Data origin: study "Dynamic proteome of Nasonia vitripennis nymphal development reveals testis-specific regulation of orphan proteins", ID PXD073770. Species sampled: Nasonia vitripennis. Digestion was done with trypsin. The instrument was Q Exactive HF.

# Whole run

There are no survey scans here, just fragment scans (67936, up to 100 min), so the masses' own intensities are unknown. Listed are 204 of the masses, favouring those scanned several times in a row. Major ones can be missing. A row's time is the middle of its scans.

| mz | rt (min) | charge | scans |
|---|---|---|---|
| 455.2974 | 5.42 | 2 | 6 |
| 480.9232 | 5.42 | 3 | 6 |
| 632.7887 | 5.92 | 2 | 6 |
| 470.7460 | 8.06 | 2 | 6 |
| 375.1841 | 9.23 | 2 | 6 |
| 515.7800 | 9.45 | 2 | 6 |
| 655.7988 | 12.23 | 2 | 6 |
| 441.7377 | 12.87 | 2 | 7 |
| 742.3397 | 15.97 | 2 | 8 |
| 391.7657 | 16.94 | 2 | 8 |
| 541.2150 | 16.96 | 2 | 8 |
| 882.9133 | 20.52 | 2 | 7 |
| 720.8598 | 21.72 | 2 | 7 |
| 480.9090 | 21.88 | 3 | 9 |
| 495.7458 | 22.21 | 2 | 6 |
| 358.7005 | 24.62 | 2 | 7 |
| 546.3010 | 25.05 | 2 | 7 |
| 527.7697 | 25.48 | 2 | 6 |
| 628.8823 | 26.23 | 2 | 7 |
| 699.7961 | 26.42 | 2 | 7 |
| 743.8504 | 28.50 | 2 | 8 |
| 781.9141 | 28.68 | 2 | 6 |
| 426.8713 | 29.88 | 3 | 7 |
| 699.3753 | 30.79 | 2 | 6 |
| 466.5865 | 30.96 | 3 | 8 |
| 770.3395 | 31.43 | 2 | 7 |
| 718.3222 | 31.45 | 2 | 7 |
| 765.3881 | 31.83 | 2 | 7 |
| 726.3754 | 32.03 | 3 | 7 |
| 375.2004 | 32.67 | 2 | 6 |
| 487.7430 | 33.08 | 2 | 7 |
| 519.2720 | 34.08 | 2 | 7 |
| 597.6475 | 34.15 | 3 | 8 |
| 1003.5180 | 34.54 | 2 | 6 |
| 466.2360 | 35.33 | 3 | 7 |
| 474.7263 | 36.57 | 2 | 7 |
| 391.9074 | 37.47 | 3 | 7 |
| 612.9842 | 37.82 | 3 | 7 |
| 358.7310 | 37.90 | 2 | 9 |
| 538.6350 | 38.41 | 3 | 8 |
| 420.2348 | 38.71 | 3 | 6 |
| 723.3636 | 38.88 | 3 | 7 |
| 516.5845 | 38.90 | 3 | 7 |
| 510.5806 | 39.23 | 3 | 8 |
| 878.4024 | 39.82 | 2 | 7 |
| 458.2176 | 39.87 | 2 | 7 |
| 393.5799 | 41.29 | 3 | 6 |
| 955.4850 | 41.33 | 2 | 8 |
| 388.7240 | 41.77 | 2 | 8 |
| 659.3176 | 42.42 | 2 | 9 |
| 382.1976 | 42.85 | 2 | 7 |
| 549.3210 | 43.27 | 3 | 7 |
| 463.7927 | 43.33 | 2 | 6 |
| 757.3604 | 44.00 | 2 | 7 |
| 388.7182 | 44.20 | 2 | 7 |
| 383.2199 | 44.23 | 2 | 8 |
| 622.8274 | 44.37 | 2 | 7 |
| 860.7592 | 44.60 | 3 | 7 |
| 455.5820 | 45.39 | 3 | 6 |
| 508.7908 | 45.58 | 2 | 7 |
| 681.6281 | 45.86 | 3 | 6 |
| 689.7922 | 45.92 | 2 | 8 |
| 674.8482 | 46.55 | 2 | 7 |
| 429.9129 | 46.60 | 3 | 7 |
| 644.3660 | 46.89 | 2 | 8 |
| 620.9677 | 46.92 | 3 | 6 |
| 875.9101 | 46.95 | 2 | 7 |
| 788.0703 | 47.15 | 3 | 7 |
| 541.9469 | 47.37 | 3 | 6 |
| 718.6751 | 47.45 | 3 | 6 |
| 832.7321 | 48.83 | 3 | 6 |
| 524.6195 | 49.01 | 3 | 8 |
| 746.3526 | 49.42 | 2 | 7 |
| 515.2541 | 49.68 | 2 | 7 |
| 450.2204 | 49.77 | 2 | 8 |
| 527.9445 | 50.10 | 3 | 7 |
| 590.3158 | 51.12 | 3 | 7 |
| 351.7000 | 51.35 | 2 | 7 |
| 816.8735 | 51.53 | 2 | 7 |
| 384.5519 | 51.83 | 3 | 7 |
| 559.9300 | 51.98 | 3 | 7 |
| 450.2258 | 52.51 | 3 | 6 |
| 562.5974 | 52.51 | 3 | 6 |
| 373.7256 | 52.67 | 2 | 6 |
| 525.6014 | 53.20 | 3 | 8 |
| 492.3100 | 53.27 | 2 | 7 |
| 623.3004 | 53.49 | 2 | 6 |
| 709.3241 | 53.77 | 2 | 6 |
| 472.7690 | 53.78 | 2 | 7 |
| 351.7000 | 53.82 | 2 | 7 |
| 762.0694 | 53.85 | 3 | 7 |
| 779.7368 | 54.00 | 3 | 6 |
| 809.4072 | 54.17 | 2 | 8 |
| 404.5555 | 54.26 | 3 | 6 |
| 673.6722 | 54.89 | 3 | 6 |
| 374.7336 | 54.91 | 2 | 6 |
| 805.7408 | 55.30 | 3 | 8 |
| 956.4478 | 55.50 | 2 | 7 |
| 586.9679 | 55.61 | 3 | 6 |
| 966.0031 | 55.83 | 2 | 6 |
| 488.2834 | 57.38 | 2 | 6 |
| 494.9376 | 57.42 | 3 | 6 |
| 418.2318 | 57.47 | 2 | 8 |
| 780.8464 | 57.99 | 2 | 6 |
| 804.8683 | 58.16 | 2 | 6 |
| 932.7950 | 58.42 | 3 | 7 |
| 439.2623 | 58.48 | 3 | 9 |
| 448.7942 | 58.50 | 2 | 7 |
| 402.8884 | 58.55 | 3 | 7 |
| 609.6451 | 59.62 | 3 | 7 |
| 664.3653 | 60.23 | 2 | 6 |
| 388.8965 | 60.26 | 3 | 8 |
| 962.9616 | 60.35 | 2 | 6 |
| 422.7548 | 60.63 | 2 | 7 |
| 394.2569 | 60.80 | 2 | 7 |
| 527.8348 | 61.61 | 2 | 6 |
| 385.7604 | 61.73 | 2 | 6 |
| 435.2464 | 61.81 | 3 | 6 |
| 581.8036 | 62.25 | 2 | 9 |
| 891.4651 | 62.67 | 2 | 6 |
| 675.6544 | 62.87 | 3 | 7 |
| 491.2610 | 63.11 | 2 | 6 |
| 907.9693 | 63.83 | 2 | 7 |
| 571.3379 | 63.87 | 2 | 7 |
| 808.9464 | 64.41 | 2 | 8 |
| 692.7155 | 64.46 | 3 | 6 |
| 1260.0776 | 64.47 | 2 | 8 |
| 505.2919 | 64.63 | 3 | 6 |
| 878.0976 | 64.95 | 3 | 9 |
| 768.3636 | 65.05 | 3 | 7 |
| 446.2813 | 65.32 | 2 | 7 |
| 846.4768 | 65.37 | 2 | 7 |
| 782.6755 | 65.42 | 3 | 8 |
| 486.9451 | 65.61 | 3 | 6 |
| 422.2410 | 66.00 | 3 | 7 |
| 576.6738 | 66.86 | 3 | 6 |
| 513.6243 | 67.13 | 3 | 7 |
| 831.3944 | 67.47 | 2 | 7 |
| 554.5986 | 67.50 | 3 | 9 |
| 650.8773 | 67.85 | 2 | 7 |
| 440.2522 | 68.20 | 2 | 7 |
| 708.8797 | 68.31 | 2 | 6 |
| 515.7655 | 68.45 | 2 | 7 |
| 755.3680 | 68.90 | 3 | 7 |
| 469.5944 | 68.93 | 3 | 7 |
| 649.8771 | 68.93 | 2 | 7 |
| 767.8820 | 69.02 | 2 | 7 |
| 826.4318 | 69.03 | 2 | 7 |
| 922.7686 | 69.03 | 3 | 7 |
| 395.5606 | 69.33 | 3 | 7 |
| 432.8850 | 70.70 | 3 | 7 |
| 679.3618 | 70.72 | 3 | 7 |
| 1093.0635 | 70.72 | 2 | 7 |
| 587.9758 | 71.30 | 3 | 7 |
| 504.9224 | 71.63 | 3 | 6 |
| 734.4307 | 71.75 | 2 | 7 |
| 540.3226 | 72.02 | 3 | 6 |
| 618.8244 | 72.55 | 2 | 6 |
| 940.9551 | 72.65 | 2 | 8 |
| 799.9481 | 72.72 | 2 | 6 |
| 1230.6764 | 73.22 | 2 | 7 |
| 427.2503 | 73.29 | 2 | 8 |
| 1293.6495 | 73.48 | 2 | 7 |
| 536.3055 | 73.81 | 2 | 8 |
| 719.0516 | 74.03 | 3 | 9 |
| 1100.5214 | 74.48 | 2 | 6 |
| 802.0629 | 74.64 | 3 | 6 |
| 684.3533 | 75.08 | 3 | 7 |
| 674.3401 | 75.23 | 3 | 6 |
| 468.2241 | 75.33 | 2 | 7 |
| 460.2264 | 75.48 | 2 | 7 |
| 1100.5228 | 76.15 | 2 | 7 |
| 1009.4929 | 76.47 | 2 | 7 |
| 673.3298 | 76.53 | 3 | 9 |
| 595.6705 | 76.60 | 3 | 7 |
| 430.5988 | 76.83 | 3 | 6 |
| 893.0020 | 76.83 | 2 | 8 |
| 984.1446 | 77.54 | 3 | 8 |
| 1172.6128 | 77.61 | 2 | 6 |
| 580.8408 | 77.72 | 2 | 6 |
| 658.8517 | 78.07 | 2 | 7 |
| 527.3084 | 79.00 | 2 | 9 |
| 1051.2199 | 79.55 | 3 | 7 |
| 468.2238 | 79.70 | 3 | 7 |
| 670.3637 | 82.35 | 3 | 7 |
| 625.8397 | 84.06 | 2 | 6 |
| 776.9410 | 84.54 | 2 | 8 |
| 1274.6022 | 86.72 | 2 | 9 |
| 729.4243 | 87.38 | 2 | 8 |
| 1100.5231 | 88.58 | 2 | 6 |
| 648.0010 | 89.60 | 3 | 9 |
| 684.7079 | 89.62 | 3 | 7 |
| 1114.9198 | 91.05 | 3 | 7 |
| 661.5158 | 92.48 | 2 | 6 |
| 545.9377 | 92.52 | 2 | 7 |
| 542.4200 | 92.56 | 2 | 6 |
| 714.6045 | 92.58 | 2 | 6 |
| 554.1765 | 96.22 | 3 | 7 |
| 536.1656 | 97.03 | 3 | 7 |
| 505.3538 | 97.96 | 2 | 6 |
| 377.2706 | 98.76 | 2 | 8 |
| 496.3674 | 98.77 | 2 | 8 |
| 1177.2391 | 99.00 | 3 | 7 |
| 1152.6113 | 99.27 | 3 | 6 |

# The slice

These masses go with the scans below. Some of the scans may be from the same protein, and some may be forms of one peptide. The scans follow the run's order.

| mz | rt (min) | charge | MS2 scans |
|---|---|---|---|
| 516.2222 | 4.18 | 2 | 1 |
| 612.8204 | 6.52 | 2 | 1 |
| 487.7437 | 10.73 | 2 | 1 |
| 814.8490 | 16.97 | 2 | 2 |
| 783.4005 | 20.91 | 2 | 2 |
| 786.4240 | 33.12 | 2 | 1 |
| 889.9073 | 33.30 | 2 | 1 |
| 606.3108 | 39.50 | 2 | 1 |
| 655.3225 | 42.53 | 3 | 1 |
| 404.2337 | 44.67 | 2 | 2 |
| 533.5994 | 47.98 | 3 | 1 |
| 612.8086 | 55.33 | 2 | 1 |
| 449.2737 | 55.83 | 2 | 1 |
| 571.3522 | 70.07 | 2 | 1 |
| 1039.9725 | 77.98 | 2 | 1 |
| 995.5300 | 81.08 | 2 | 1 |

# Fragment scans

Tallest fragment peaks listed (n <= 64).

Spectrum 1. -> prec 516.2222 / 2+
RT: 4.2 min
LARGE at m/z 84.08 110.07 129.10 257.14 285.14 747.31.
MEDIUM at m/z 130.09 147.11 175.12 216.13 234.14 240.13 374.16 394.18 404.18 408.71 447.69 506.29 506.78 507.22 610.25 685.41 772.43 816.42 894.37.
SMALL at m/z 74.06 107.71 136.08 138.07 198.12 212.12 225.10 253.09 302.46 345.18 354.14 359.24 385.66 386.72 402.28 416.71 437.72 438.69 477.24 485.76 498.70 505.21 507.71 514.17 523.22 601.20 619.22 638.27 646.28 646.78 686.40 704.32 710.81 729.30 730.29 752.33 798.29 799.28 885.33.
Candidates, best first:
1) HFHSEC(cam)SK (confident)
Source protein: Serpin domain-containing protein (A0A7M7QY50)
Peak identities:
84.08 → imm. K-NH3
110.07 → imm. H
129.10 → y1-H2O
130.09 → y1-NH3
147.11 → y1
216.13 → y2-H2O
225.10 → int. HS
234.14 → y2
257.14 → a2
285.14 → b2
374.16 → y6²⁺
394.18 → y3
404.18 → b3-H2O
438.69 → y7-H2O²⁺
447.69 → y7²⁺
505.21 → y4-H2O
507.22 → precursor-H2O²⁺
507.71 → precursor-NH3²⁺
514.17 → int. HSEC(cam)
523.22 → y4
610.25 → y5
638.27 → b5
729.30 → y6-H2O
730.29 → y6-NH3
747.31 → y6
798.29 → b6
885.33 → b7
894.37 → y7

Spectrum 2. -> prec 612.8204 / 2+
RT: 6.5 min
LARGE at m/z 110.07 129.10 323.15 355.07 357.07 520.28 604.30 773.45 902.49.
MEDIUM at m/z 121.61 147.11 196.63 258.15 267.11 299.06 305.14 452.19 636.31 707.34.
Candidates, best first:
1) NAHEALANKEK (confident)
Source protein: Large ribosomal subunit protein mL45 (100679739, A0A7M7GER0)
Peak identities:
110.07 → imm. H
129.10 → y1-H2O
147.11 → y1
258.15 → y2-H2O
267.11 → int. HE
305.14 → b3-H2O
323.15 → b3
452.19 → b4
520.28 → y9²⁺
604.30 → precursor-NH3²⁺
636.31 → b6
707.34 → b7
773.45 → y7
902.49 → y8

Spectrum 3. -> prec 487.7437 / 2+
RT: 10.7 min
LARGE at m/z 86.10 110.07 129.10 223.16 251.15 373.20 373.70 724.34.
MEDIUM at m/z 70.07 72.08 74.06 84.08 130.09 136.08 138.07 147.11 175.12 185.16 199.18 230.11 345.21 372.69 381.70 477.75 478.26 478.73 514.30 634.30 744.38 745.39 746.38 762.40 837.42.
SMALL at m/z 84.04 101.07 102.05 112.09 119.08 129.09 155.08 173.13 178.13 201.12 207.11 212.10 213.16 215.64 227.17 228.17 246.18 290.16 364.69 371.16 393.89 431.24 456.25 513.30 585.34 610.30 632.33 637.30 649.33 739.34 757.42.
Candidates, best first:
1) HLSNQYGR (confident)
Source protein: Large ribosomal subunit protein mL45 (100679739, A0A7M7GER0)
Peak identities:
84.04 → imm. Q-NH3
86.10 → imm. L/I
101.07 → imm. Q
110.07 → imm. H
112.09 → imm. R-NH3
136.08 → imm. Y
173.13 → int. LS-CO
175.12 → y1
201.12 → int. LS
223.16 → a2
251.15 → b2
478.73 → precursor-H2O²⁺
637.30 → y5
724.34 → y6
837.42 → y7

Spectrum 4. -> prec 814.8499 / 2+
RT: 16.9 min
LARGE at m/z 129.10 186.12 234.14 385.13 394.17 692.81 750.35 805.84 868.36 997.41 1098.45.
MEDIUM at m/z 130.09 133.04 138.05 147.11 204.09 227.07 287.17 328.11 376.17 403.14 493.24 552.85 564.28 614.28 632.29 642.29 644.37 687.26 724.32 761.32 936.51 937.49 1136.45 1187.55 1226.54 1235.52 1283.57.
Candidates, best first:
1) (ac)-SDTGKTEGSC(cam)AVC(cam)SK (confident)
Source protein: MYND-type domain-containing protein (A0A7M7G2Z2)
Peak identities:
129.10 → y1-H2O
130.09 → y1-NH3
133.04 → imm. C(cam)
147.11 → y1
186.12 → int. GK
227.07 → b2-H2O
234.14 → y2
287.17 → int. TGK
328.11 → b3-H2O
376.17 → y3-H2O
385.13 → b4-H2O
394.17 → y3
403.14 → b4
493.24 → y4
564.28 → y5
614.28 → b6-H2O
632.29 → b6
642.29 → y12²⁺
692.81 → y13²⁺
724.32 → y6
761.32 → b7
805.84 → precursor-H2O²⁺
868.36 → y8
997.41 → y9
1098.45 → y10
1136.45 → b11
1226.54 → y11
1235.52 → b12
1283.57 → y12

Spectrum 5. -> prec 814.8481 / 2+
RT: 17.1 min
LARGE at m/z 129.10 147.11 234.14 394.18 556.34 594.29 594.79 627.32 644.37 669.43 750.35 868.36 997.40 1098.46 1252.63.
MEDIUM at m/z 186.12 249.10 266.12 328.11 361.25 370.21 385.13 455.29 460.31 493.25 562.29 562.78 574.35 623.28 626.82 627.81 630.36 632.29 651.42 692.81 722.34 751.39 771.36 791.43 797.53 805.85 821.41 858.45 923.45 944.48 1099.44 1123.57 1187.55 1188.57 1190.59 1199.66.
The same precursor as scan 4 and at about the same time. The peaks in common include scan 4's b6, y1, y2, y3, y4, y8, y10 and y13²⁺.
Candidates, best first:
1) (ac)-SDTGKTEGSC(cam)AVC(cam)SK (confident)
Source protein: MYND-type domain-containing protein (A0A7M7G2Z2)
Peak identities:
129.10 → y1-H2O
147.11 → y1
234.14 → y2
328.11 → b3-H2O
385.13 → b4-H2O
394.18 → y3
493.25 → y4
632.29 → b6
692.81 → y13²⁺
868.36 → y8
1098.46 → y10

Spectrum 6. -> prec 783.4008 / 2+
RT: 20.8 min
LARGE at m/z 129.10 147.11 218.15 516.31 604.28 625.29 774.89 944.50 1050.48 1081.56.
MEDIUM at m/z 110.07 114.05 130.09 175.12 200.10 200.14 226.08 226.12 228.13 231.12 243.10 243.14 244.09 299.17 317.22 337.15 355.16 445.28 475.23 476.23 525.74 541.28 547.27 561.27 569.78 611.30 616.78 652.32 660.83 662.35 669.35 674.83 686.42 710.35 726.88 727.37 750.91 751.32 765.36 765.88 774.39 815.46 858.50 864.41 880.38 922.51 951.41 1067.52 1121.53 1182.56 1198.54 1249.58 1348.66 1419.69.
Candidates, best first:
1) (ac)-AENKHEEAVAQVAK (confident)
Source protein: Serpin domain-containing protein (A0A7M7QY50)
Peak identities:
110.07 → imm. H
114.05 → b1
129.10 → y1-H2O
130.09 → y1-NH3
147.11 → y1
200.10 → int. AQ
200.14 → y2-H2O
218.15 → y2
226.08 → int. EN-H2O
228.13 → int. QV
243.10 → b2
243.14 → int. NK
244.09 → int. EN
299.17 → int. VAQ
317.22 → y3
445.28 → y4
516.31 → y5
525.74 → b9²⁺
541.28 → y10²⁺
561.27 → b10²⁺
604.28 → b5-H2O
616.78 → b11-NH3²⁺
625.29 → b11²⁺
662.35 → y12²⁺
674.83 → b12²⁺
686.42 → y7
710.35 → b13²⁺
726.88 → y13²⁺
774.39 → precursor-H2O²⁺
774.89 → precursor-NH3²⁺
815.46 → y8
880.38 → b7
944.50 → y9
951.41 → b8
1050.48 → b9
1081.56 → y10
1121.53 → b10
1249.58 → b11
1348.66 → b12
1419.69 → b13

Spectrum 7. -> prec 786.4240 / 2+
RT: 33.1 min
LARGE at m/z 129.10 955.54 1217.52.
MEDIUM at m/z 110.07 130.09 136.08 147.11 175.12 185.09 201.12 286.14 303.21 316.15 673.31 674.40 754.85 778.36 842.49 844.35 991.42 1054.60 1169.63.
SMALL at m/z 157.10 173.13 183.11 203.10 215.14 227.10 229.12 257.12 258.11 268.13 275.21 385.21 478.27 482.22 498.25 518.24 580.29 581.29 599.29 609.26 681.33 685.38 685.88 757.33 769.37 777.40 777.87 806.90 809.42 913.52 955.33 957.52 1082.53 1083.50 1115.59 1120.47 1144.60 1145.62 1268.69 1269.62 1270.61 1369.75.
Candidates, best first:
1) TTTVDVPTMHITKK (confident)
Source protein: Serpin domain-containing protein (A0A7M7QY50)
Peak identities:
110.07 → imm. H
129.10 → y1-H2O
130.09 → y1-NH3
147.11 → y1
185.09 → b2-H2O
203.10 → b2
275.21 → y2
286.14 → b3-H2O
316.15 → int. TVD
385.21 → b4-H2O
478.27 → y8²⁺
518.24 → b5
580.29 → int. PTMHI
685.38 → y12²⁺
685.88 → y12²⁺ isotope
955.54 → y8
1054.60 → y9
1169.63 → y10
1268.69 → y11
1369.75 → y12
Likely also present: EVKPEFSGTYTC(cam)R, charge 2, m/z 787.37; its peaks: b2 229.12, y7 844.35, y8 991.42, y9 1120.47, y10 1217.52

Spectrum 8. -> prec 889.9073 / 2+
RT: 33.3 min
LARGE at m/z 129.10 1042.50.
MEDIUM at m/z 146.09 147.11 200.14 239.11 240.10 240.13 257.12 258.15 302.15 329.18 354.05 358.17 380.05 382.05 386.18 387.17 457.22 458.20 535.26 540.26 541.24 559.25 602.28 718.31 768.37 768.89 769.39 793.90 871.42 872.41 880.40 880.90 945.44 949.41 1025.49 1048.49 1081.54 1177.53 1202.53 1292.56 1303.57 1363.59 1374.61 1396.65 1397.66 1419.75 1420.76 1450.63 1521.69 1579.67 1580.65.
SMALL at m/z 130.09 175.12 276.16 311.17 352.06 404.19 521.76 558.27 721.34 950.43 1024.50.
Candidates, best first:
1) AKESADEVNNWC(cam)VEK (confident)
Source protein: Serpin domain-containing protein (A0A7M7QY50)
Peak identities:
129.10 → y1-H2O
130.09 → y1-NH3
147.11 → y1
200.14 → b2
258.15 → y2-H2O
276.16 → y2
311.17 → b3-H2O
329.18 → b3
535.26 → y4
602.28 → b6
721.34 → y5
880.90 → precursor-H2O²⁺
949.41 → y7
1048.49 → y8
1177.53 → y9
1292.56 → y10
1363.59 → y11
1450.63 → y12
1579.67 → y13
Likely also present: QQFATC(cam)PPANEQMQK, charge 2, m/z 889.40; its peaks: b2 257.12, b3 404.19, y8 945.44, y9 1042.50, y10 1202.53, y11 1303.57, y12 1374.61, y13 1521.69

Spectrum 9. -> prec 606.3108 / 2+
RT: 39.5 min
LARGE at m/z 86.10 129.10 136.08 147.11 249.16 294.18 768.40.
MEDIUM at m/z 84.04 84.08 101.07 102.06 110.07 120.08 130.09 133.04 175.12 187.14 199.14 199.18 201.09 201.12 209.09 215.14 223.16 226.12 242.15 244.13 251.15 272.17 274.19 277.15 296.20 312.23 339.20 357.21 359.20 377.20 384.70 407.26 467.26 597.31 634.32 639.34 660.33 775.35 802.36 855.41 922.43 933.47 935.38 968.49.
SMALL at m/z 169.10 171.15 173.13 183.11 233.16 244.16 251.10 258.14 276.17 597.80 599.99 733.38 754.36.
Candidates, best first:
1) DKLTDYVTEK (confident)
Source protein: Large ribosomal subunit protein mL45 (100679739, A0A7M7GER0)
Peak identities:
84.04 → imm. E-H2O
84.08 → imm. K-NH3
86.10 → imm. L/I
102.06 → imm. E
129.10 → y1-H2O
130.09 → y1-NH3
136.08 → imm. Y
147.11 → y1
226.12 → b2-H2O
244.13 → b2
258.14 → y2-H2O
339.20 → b3-H2O
357.21 → b3
377.20 → y3
597.31 → precursor-H2O²⁺
597.80 → precursor-NH3²⁺
639.34 → y5
754.36 → y6
855.41 → y7
968.49 → y8

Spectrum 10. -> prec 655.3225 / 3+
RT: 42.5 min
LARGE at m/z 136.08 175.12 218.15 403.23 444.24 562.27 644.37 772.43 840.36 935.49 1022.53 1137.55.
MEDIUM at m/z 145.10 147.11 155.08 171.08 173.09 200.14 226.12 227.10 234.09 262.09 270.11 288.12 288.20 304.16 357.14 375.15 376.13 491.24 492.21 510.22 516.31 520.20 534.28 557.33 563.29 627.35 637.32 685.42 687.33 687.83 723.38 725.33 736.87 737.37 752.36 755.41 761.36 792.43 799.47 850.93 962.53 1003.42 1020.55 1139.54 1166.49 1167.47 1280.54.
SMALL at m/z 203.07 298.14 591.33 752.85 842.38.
Candidates, best first:
1) C(cam)TNLVTNDNHFAQVTAR at M+3 (possible)
Source protein: Large ribosomal subunit protein mL45 (100679739, A0A7M7GER0), if the peptide is right
Peak identities:
175.12 → y1
234.09 → a2
262.09 → b2
376.13 → b3
627.35 → y6-H2O
687.33 → y12²⁺
687.83 → y12²⁺ isotope
736.87 → y13²⁺
737.37 → y13²⁺ isotope
792.43 → y7

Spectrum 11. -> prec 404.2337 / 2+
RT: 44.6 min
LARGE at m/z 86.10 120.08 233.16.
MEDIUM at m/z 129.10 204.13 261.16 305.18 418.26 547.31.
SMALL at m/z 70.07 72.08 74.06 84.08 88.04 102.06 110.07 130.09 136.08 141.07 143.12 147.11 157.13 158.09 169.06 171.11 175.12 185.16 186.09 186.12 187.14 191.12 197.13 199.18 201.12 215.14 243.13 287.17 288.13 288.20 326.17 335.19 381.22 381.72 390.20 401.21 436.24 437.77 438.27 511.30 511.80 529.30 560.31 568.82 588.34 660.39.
Candidates, best first:
1) FLEITGK (confident)
Source protein: Serpin domain-containing protein (A0A7M7QY50)
Peak identities:
74.06 → imm. T
84.08 → imm. K-NH3
86.10 → imm. L/I
102.06 → imm. E
120.08 → imm. F
129.10 → y1-H2O
130.09 → y1-NH3
147.11 → y1
186.12 → y2-H2O
187.14 → int. IT-CO
197.13 → int. IT-H2O
201.12 → y4-NH3²⁺
204.13 → y2
215.14 → int. IT
233.16 → a2
243.13 → int. LE
261.16 → b2
287.17 → y3-H2O
305.18 → y3
390.20 → b3
418.26 → y4
529.30 → y5-H2O
547.31 → y5
660.39 → y6

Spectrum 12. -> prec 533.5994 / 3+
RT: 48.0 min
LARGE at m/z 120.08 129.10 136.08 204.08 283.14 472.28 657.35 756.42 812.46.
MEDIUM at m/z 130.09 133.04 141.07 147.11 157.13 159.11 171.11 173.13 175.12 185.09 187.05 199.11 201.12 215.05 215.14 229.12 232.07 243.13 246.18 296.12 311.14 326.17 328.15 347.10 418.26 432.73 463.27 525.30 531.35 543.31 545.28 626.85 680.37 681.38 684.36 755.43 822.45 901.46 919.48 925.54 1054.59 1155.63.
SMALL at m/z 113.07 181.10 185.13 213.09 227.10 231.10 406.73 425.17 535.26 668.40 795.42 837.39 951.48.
Candidates, best first:
1) C(cam)ADPTELGSHLGTLK (confident)
Source protein: MYND-type domain-containing protein (A0A7M7G2Z2)
Peak identities:
129.10 → y1-H2O
130.09 → y1-NH3
133.04 → a1
147.11 → y1
201.12 → y4-NH3²⁺
204.08 → a2
232.07 → b2
328.15 → int. PTE
347.10 → b3
406.73 → y8²⁺
418.26 → y4
463.27 → y9²⁺
531.35 → y5
626.85 → y12²⁺
668.40 → y6
684.36 → y13²⁺
812.46 → y8
925.54 → y9
1054.59 → y10
1155.63 → y11

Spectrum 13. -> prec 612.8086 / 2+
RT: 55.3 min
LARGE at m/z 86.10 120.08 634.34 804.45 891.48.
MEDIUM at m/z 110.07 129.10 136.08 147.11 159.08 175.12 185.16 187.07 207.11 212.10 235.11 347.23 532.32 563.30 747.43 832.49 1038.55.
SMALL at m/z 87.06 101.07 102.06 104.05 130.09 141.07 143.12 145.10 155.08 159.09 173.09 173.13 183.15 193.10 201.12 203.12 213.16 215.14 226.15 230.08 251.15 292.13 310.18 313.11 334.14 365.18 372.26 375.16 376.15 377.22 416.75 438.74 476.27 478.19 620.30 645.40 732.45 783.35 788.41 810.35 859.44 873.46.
Candidates, best first:
1) ADFSGIASESLK (confident)
Source protein: Serpin domain-containing protein (A0A7M7QY50)
Peak identities:
86.10 → imm. L/I
102.06 → imm. E
120.08 → imm. F
129.10 → y1-H2O
130.09 → y1-NH3
147.11 → y1
159.08 → a2
173.13 → int. SL-CO
187.07 → b2
201.12 → int. SL
207.11 → int. FS-CO
235.11 → int. FS
292.13 → int. FSG
334.14 → b3
347.23 → y3
476.27 → y4
563.30 → y5
634.34 → y6
747.43 → y7
804.45 → y8
873.46 → y9-H2O
891.48 → y9
1038.55 → y10

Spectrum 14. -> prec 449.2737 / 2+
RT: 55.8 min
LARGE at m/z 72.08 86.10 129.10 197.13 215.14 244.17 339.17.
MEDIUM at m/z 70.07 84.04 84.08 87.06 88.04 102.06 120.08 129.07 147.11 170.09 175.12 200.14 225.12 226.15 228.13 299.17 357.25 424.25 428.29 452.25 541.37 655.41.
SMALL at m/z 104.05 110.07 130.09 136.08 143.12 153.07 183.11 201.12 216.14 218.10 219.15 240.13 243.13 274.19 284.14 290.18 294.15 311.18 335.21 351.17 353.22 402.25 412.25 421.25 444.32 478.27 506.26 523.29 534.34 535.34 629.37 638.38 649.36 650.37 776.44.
Candidates, best first:
1) EINLALPK (confident)
Source protein: Serpin domain-containing protein (A0A7M7QY50)
Peak identities:
70.07 → imm. P
84.04 → imm. E-H2O
84.08 → imm. K-NH3
86.10 → imm. L/I
87.06 → imm. N
102.06 → a1
129.10 → y1-H2O
130.09 → y1-NH3
147.11 → y1
200.14 → int. IN-CO
215.14 → a2
225.12 → b2-H2O
226.15 → y2-H2O
228.13 → int. IN
243.13 → b2
244.17 → y2
299.17 → int. NLA
339.17 → b3-H2O
357.25 → y3
412.25 → int. INLA
428.29 → y4
452.25 → b4-H2O
523.29 → b5-H2O
541.37 → y5
638.38 → y6-NH3
655.41 → y6

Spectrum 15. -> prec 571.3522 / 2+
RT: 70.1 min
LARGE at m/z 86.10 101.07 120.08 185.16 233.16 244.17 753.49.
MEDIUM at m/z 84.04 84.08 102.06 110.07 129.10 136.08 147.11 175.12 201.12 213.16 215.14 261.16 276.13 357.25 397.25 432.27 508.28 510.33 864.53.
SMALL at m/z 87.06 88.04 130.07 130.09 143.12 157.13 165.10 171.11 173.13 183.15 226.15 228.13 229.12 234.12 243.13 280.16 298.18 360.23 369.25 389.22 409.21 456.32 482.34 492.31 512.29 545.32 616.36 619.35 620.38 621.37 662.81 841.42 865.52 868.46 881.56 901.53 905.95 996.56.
Candidates, best first:
1) LFQPSIVIPK (confident)
Source protein: Probable proline--tRNA ligase, mitochondrial (100122934, A0A7M7LKL4)
Peak identities:
84.04 → imm. Q-NH3
84.08 → imm. K-NH3
86.10 → imm. L/I
101.07 → imm. Q
120.08 → imm. F
129.10 → y1-H2O
130.09 → y1-NH3
147.11 → y1
173.13 → int. SI-CO
185.16 → int. IV-CO
201.12 → int. SI
213.16 → int. IV
226.15 → y2-H2O
233.16 → a2
244.17 → y2
261.16 → b2
276.13 → int. FQ
280.16 → int. PSI-H2O
298.18 → int. PSI
357.25 → y3
389.22 → b3
397.25 → int. PSIV
432.27 → y8-H2O²⁺
456.32 → y4
510.33 → int. PSIVI
753.49 → y7
864.53 → y8-NH3

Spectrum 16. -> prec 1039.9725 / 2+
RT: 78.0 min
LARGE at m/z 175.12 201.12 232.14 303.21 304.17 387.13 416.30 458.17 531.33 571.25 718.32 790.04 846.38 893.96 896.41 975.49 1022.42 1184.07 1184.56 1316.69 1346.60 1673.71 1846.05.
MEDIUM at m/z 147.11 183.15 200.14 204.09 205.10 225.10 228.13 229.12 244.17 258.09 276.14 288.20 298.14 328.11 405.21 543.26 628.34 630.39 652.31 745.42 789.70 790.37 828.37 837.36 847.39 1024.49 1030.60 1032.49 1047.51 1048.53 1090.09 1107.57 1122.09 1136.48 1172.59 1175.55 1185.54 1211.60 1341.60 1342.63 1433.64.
Candidates, best first:
1) GFVTPDDPLNPETDWSC(cam)K at M+1 (probable)
Source protein: MYND-type domain-containing protein (A0A7M7G2Z2)
Peak identities:
147.11 → y1
205.10 → b2
304.17 → b3
405.21 → b4
837.36 → y14²⁺
1022.42 → y8
1136.48 → y9
1346.60 → y11
1673.71 → y14

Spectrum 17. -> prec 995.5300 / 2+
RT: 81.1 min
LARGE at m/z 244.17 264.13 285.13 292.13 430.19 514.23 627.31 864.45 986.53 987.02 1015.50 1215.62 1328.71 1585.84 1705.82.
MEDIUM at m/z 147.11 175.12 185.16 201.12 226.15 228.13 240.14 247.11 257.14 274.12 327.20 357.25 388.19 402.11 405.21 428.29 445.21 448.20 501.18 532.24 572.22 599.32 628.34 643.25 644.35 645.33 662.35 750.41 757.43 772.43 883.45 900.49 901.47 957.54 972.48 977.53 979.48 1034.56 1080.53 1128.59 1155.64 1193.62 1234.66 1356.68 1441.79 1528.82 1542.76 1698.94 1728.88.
Candidates, best first:
1) QYLGSLLSLDQGSAEALPK (confident)
Source protein: MYND-type domain-containing protein (A0A7M7G2Z2)
Peak identities:
147.11 → y1
201.12 → int. SL
226.15 → y2-H2O
244.17 → y2
264.13 → a2
274.12 → b2-H2O
292.13 → b2
357.25 → y3
388.19 → b3-NH3
405.21 → b3
428.29 → y4
445.21 → b4-NH3
532.24 → b5-NH3
662.35 → b6
757.43 → b7-H2O
883.45 → y9-NH3
900.49 → y9
957.54 → b9-H2O
986.53 → precursor-H2O²⁺
987.02 → precursor-NH3²⁺
1015.50 → y10
1128.59 → y11
1215.62 → y12
1328.71 → y13
1441.79 → y14
1528.82 → y15
1585.84 → y16
1698.94 → y17
1728.88 → b17-H2O
Likely also present: VINLDQASLGIPQEYLSK, charge 2, m/z 994.54; its peaks: b3 327.20, y7 864.45, y8 977.53, y9 1034.56, y11 1234.66

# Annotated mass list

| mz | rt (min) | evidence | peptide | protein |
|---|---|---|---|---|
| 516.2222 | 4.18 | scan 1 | HFHSEC(cam)SK | Serpin domain-containing protein (A0A7M7QY50) |
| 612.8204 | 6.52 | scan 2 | NAHEALANKEK | Large ribosomal subunit protein mL45 (A0A7M7GER0) |
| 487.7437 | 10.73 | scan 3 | HLSNQYGR | Large ribosomal subunit protein mL45 (A0A7M7GER0) |
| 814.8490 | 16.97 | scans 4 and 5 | (ac)-SDTGKTEGSC(cam)AVC(cam)SK | MYND-type domain-containing protein (A0A7M7G2Z2) |
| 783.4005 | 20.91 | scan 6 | (ac)-AENKHEEAVAQVAK | Serpin domain-containing protein (A0A7M7QY50) |
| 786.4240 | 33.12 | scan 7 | TTTVDVPTMHITKK | Serpin domain-containing protein (A0A7M7QY50) |
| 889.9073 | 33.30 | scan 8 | AKESADEVNNWC(cam)VEK | Serpin domain-containing protein (A0A7M7QY50) |
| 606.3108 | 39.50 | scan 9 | DKLTDYVTEK | Large ribosomal subunit protein mL45 (A0A7M7GER0) |
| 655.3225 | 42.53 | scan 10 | C(cam)TNLVTNDNHFAQVTAR at M+3 (uncertain) | Large ribosomal subunit protein mL45 (A0A7M7GER0), if the peptide is right |
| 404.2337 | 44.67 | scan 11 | FLEITGK | Serpin domain-containing protein (A0A7M7QY50) |
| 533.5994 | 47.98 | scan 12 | C(cam)ADPTELGSHLGTLK | MYND-type domain-containing protein (A0A7M7G2Z2) |
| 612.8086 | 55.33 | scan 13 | ADFSGIASESLK | Serpin domain-containing protein (A0A7M7QY50) |
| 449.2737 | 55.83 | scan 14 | EINLALPK | Serpin domain-containing protein (A0A7M7QY50) |
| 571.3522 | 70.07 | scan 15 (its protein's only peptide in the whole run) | LFQPSIVIPK | Probable proline--tRNA ligase, mitochondrial (A0A7M7LKL4) (rests on one peptide) |
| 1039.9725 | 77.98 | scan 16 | GFVTPDDPLNPETDWSC(cam)K at M+1 | MYND-type domain-containing protein (A0A7M7G2Z2) |
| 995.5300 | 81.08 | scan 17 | QYLGSLLSLDQGSAEALPK | MYND-type domain-containing protein (A0A7M7G2Z2) |

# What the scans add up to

- Scans 1, 6, 7, 8, 11, 13 and 14: 7 peptides of Serpin domain-containing protein (A0A7M7QY50). These scans cover residues 2-15, 112-126, 132-146, 197-210, 269-276 and 302-313 of its 382 residues.
- Scans 2, 3 and 9: 3 peptides of Large ribosomal subunit protein mL45 (100679739, A0A7M7GER0). These scans cover residues 158-178 and 262-269 of its 297 residues. Scan 10 may belong here too.
- Scans 4, 5, 12, 16 and 17: 4 peptides of MYND-type domain-containing protein (A0A7M7G2Z2). These scans cover residues 2-16, 189-207, 302-316 and 322-339 of its 480 residues.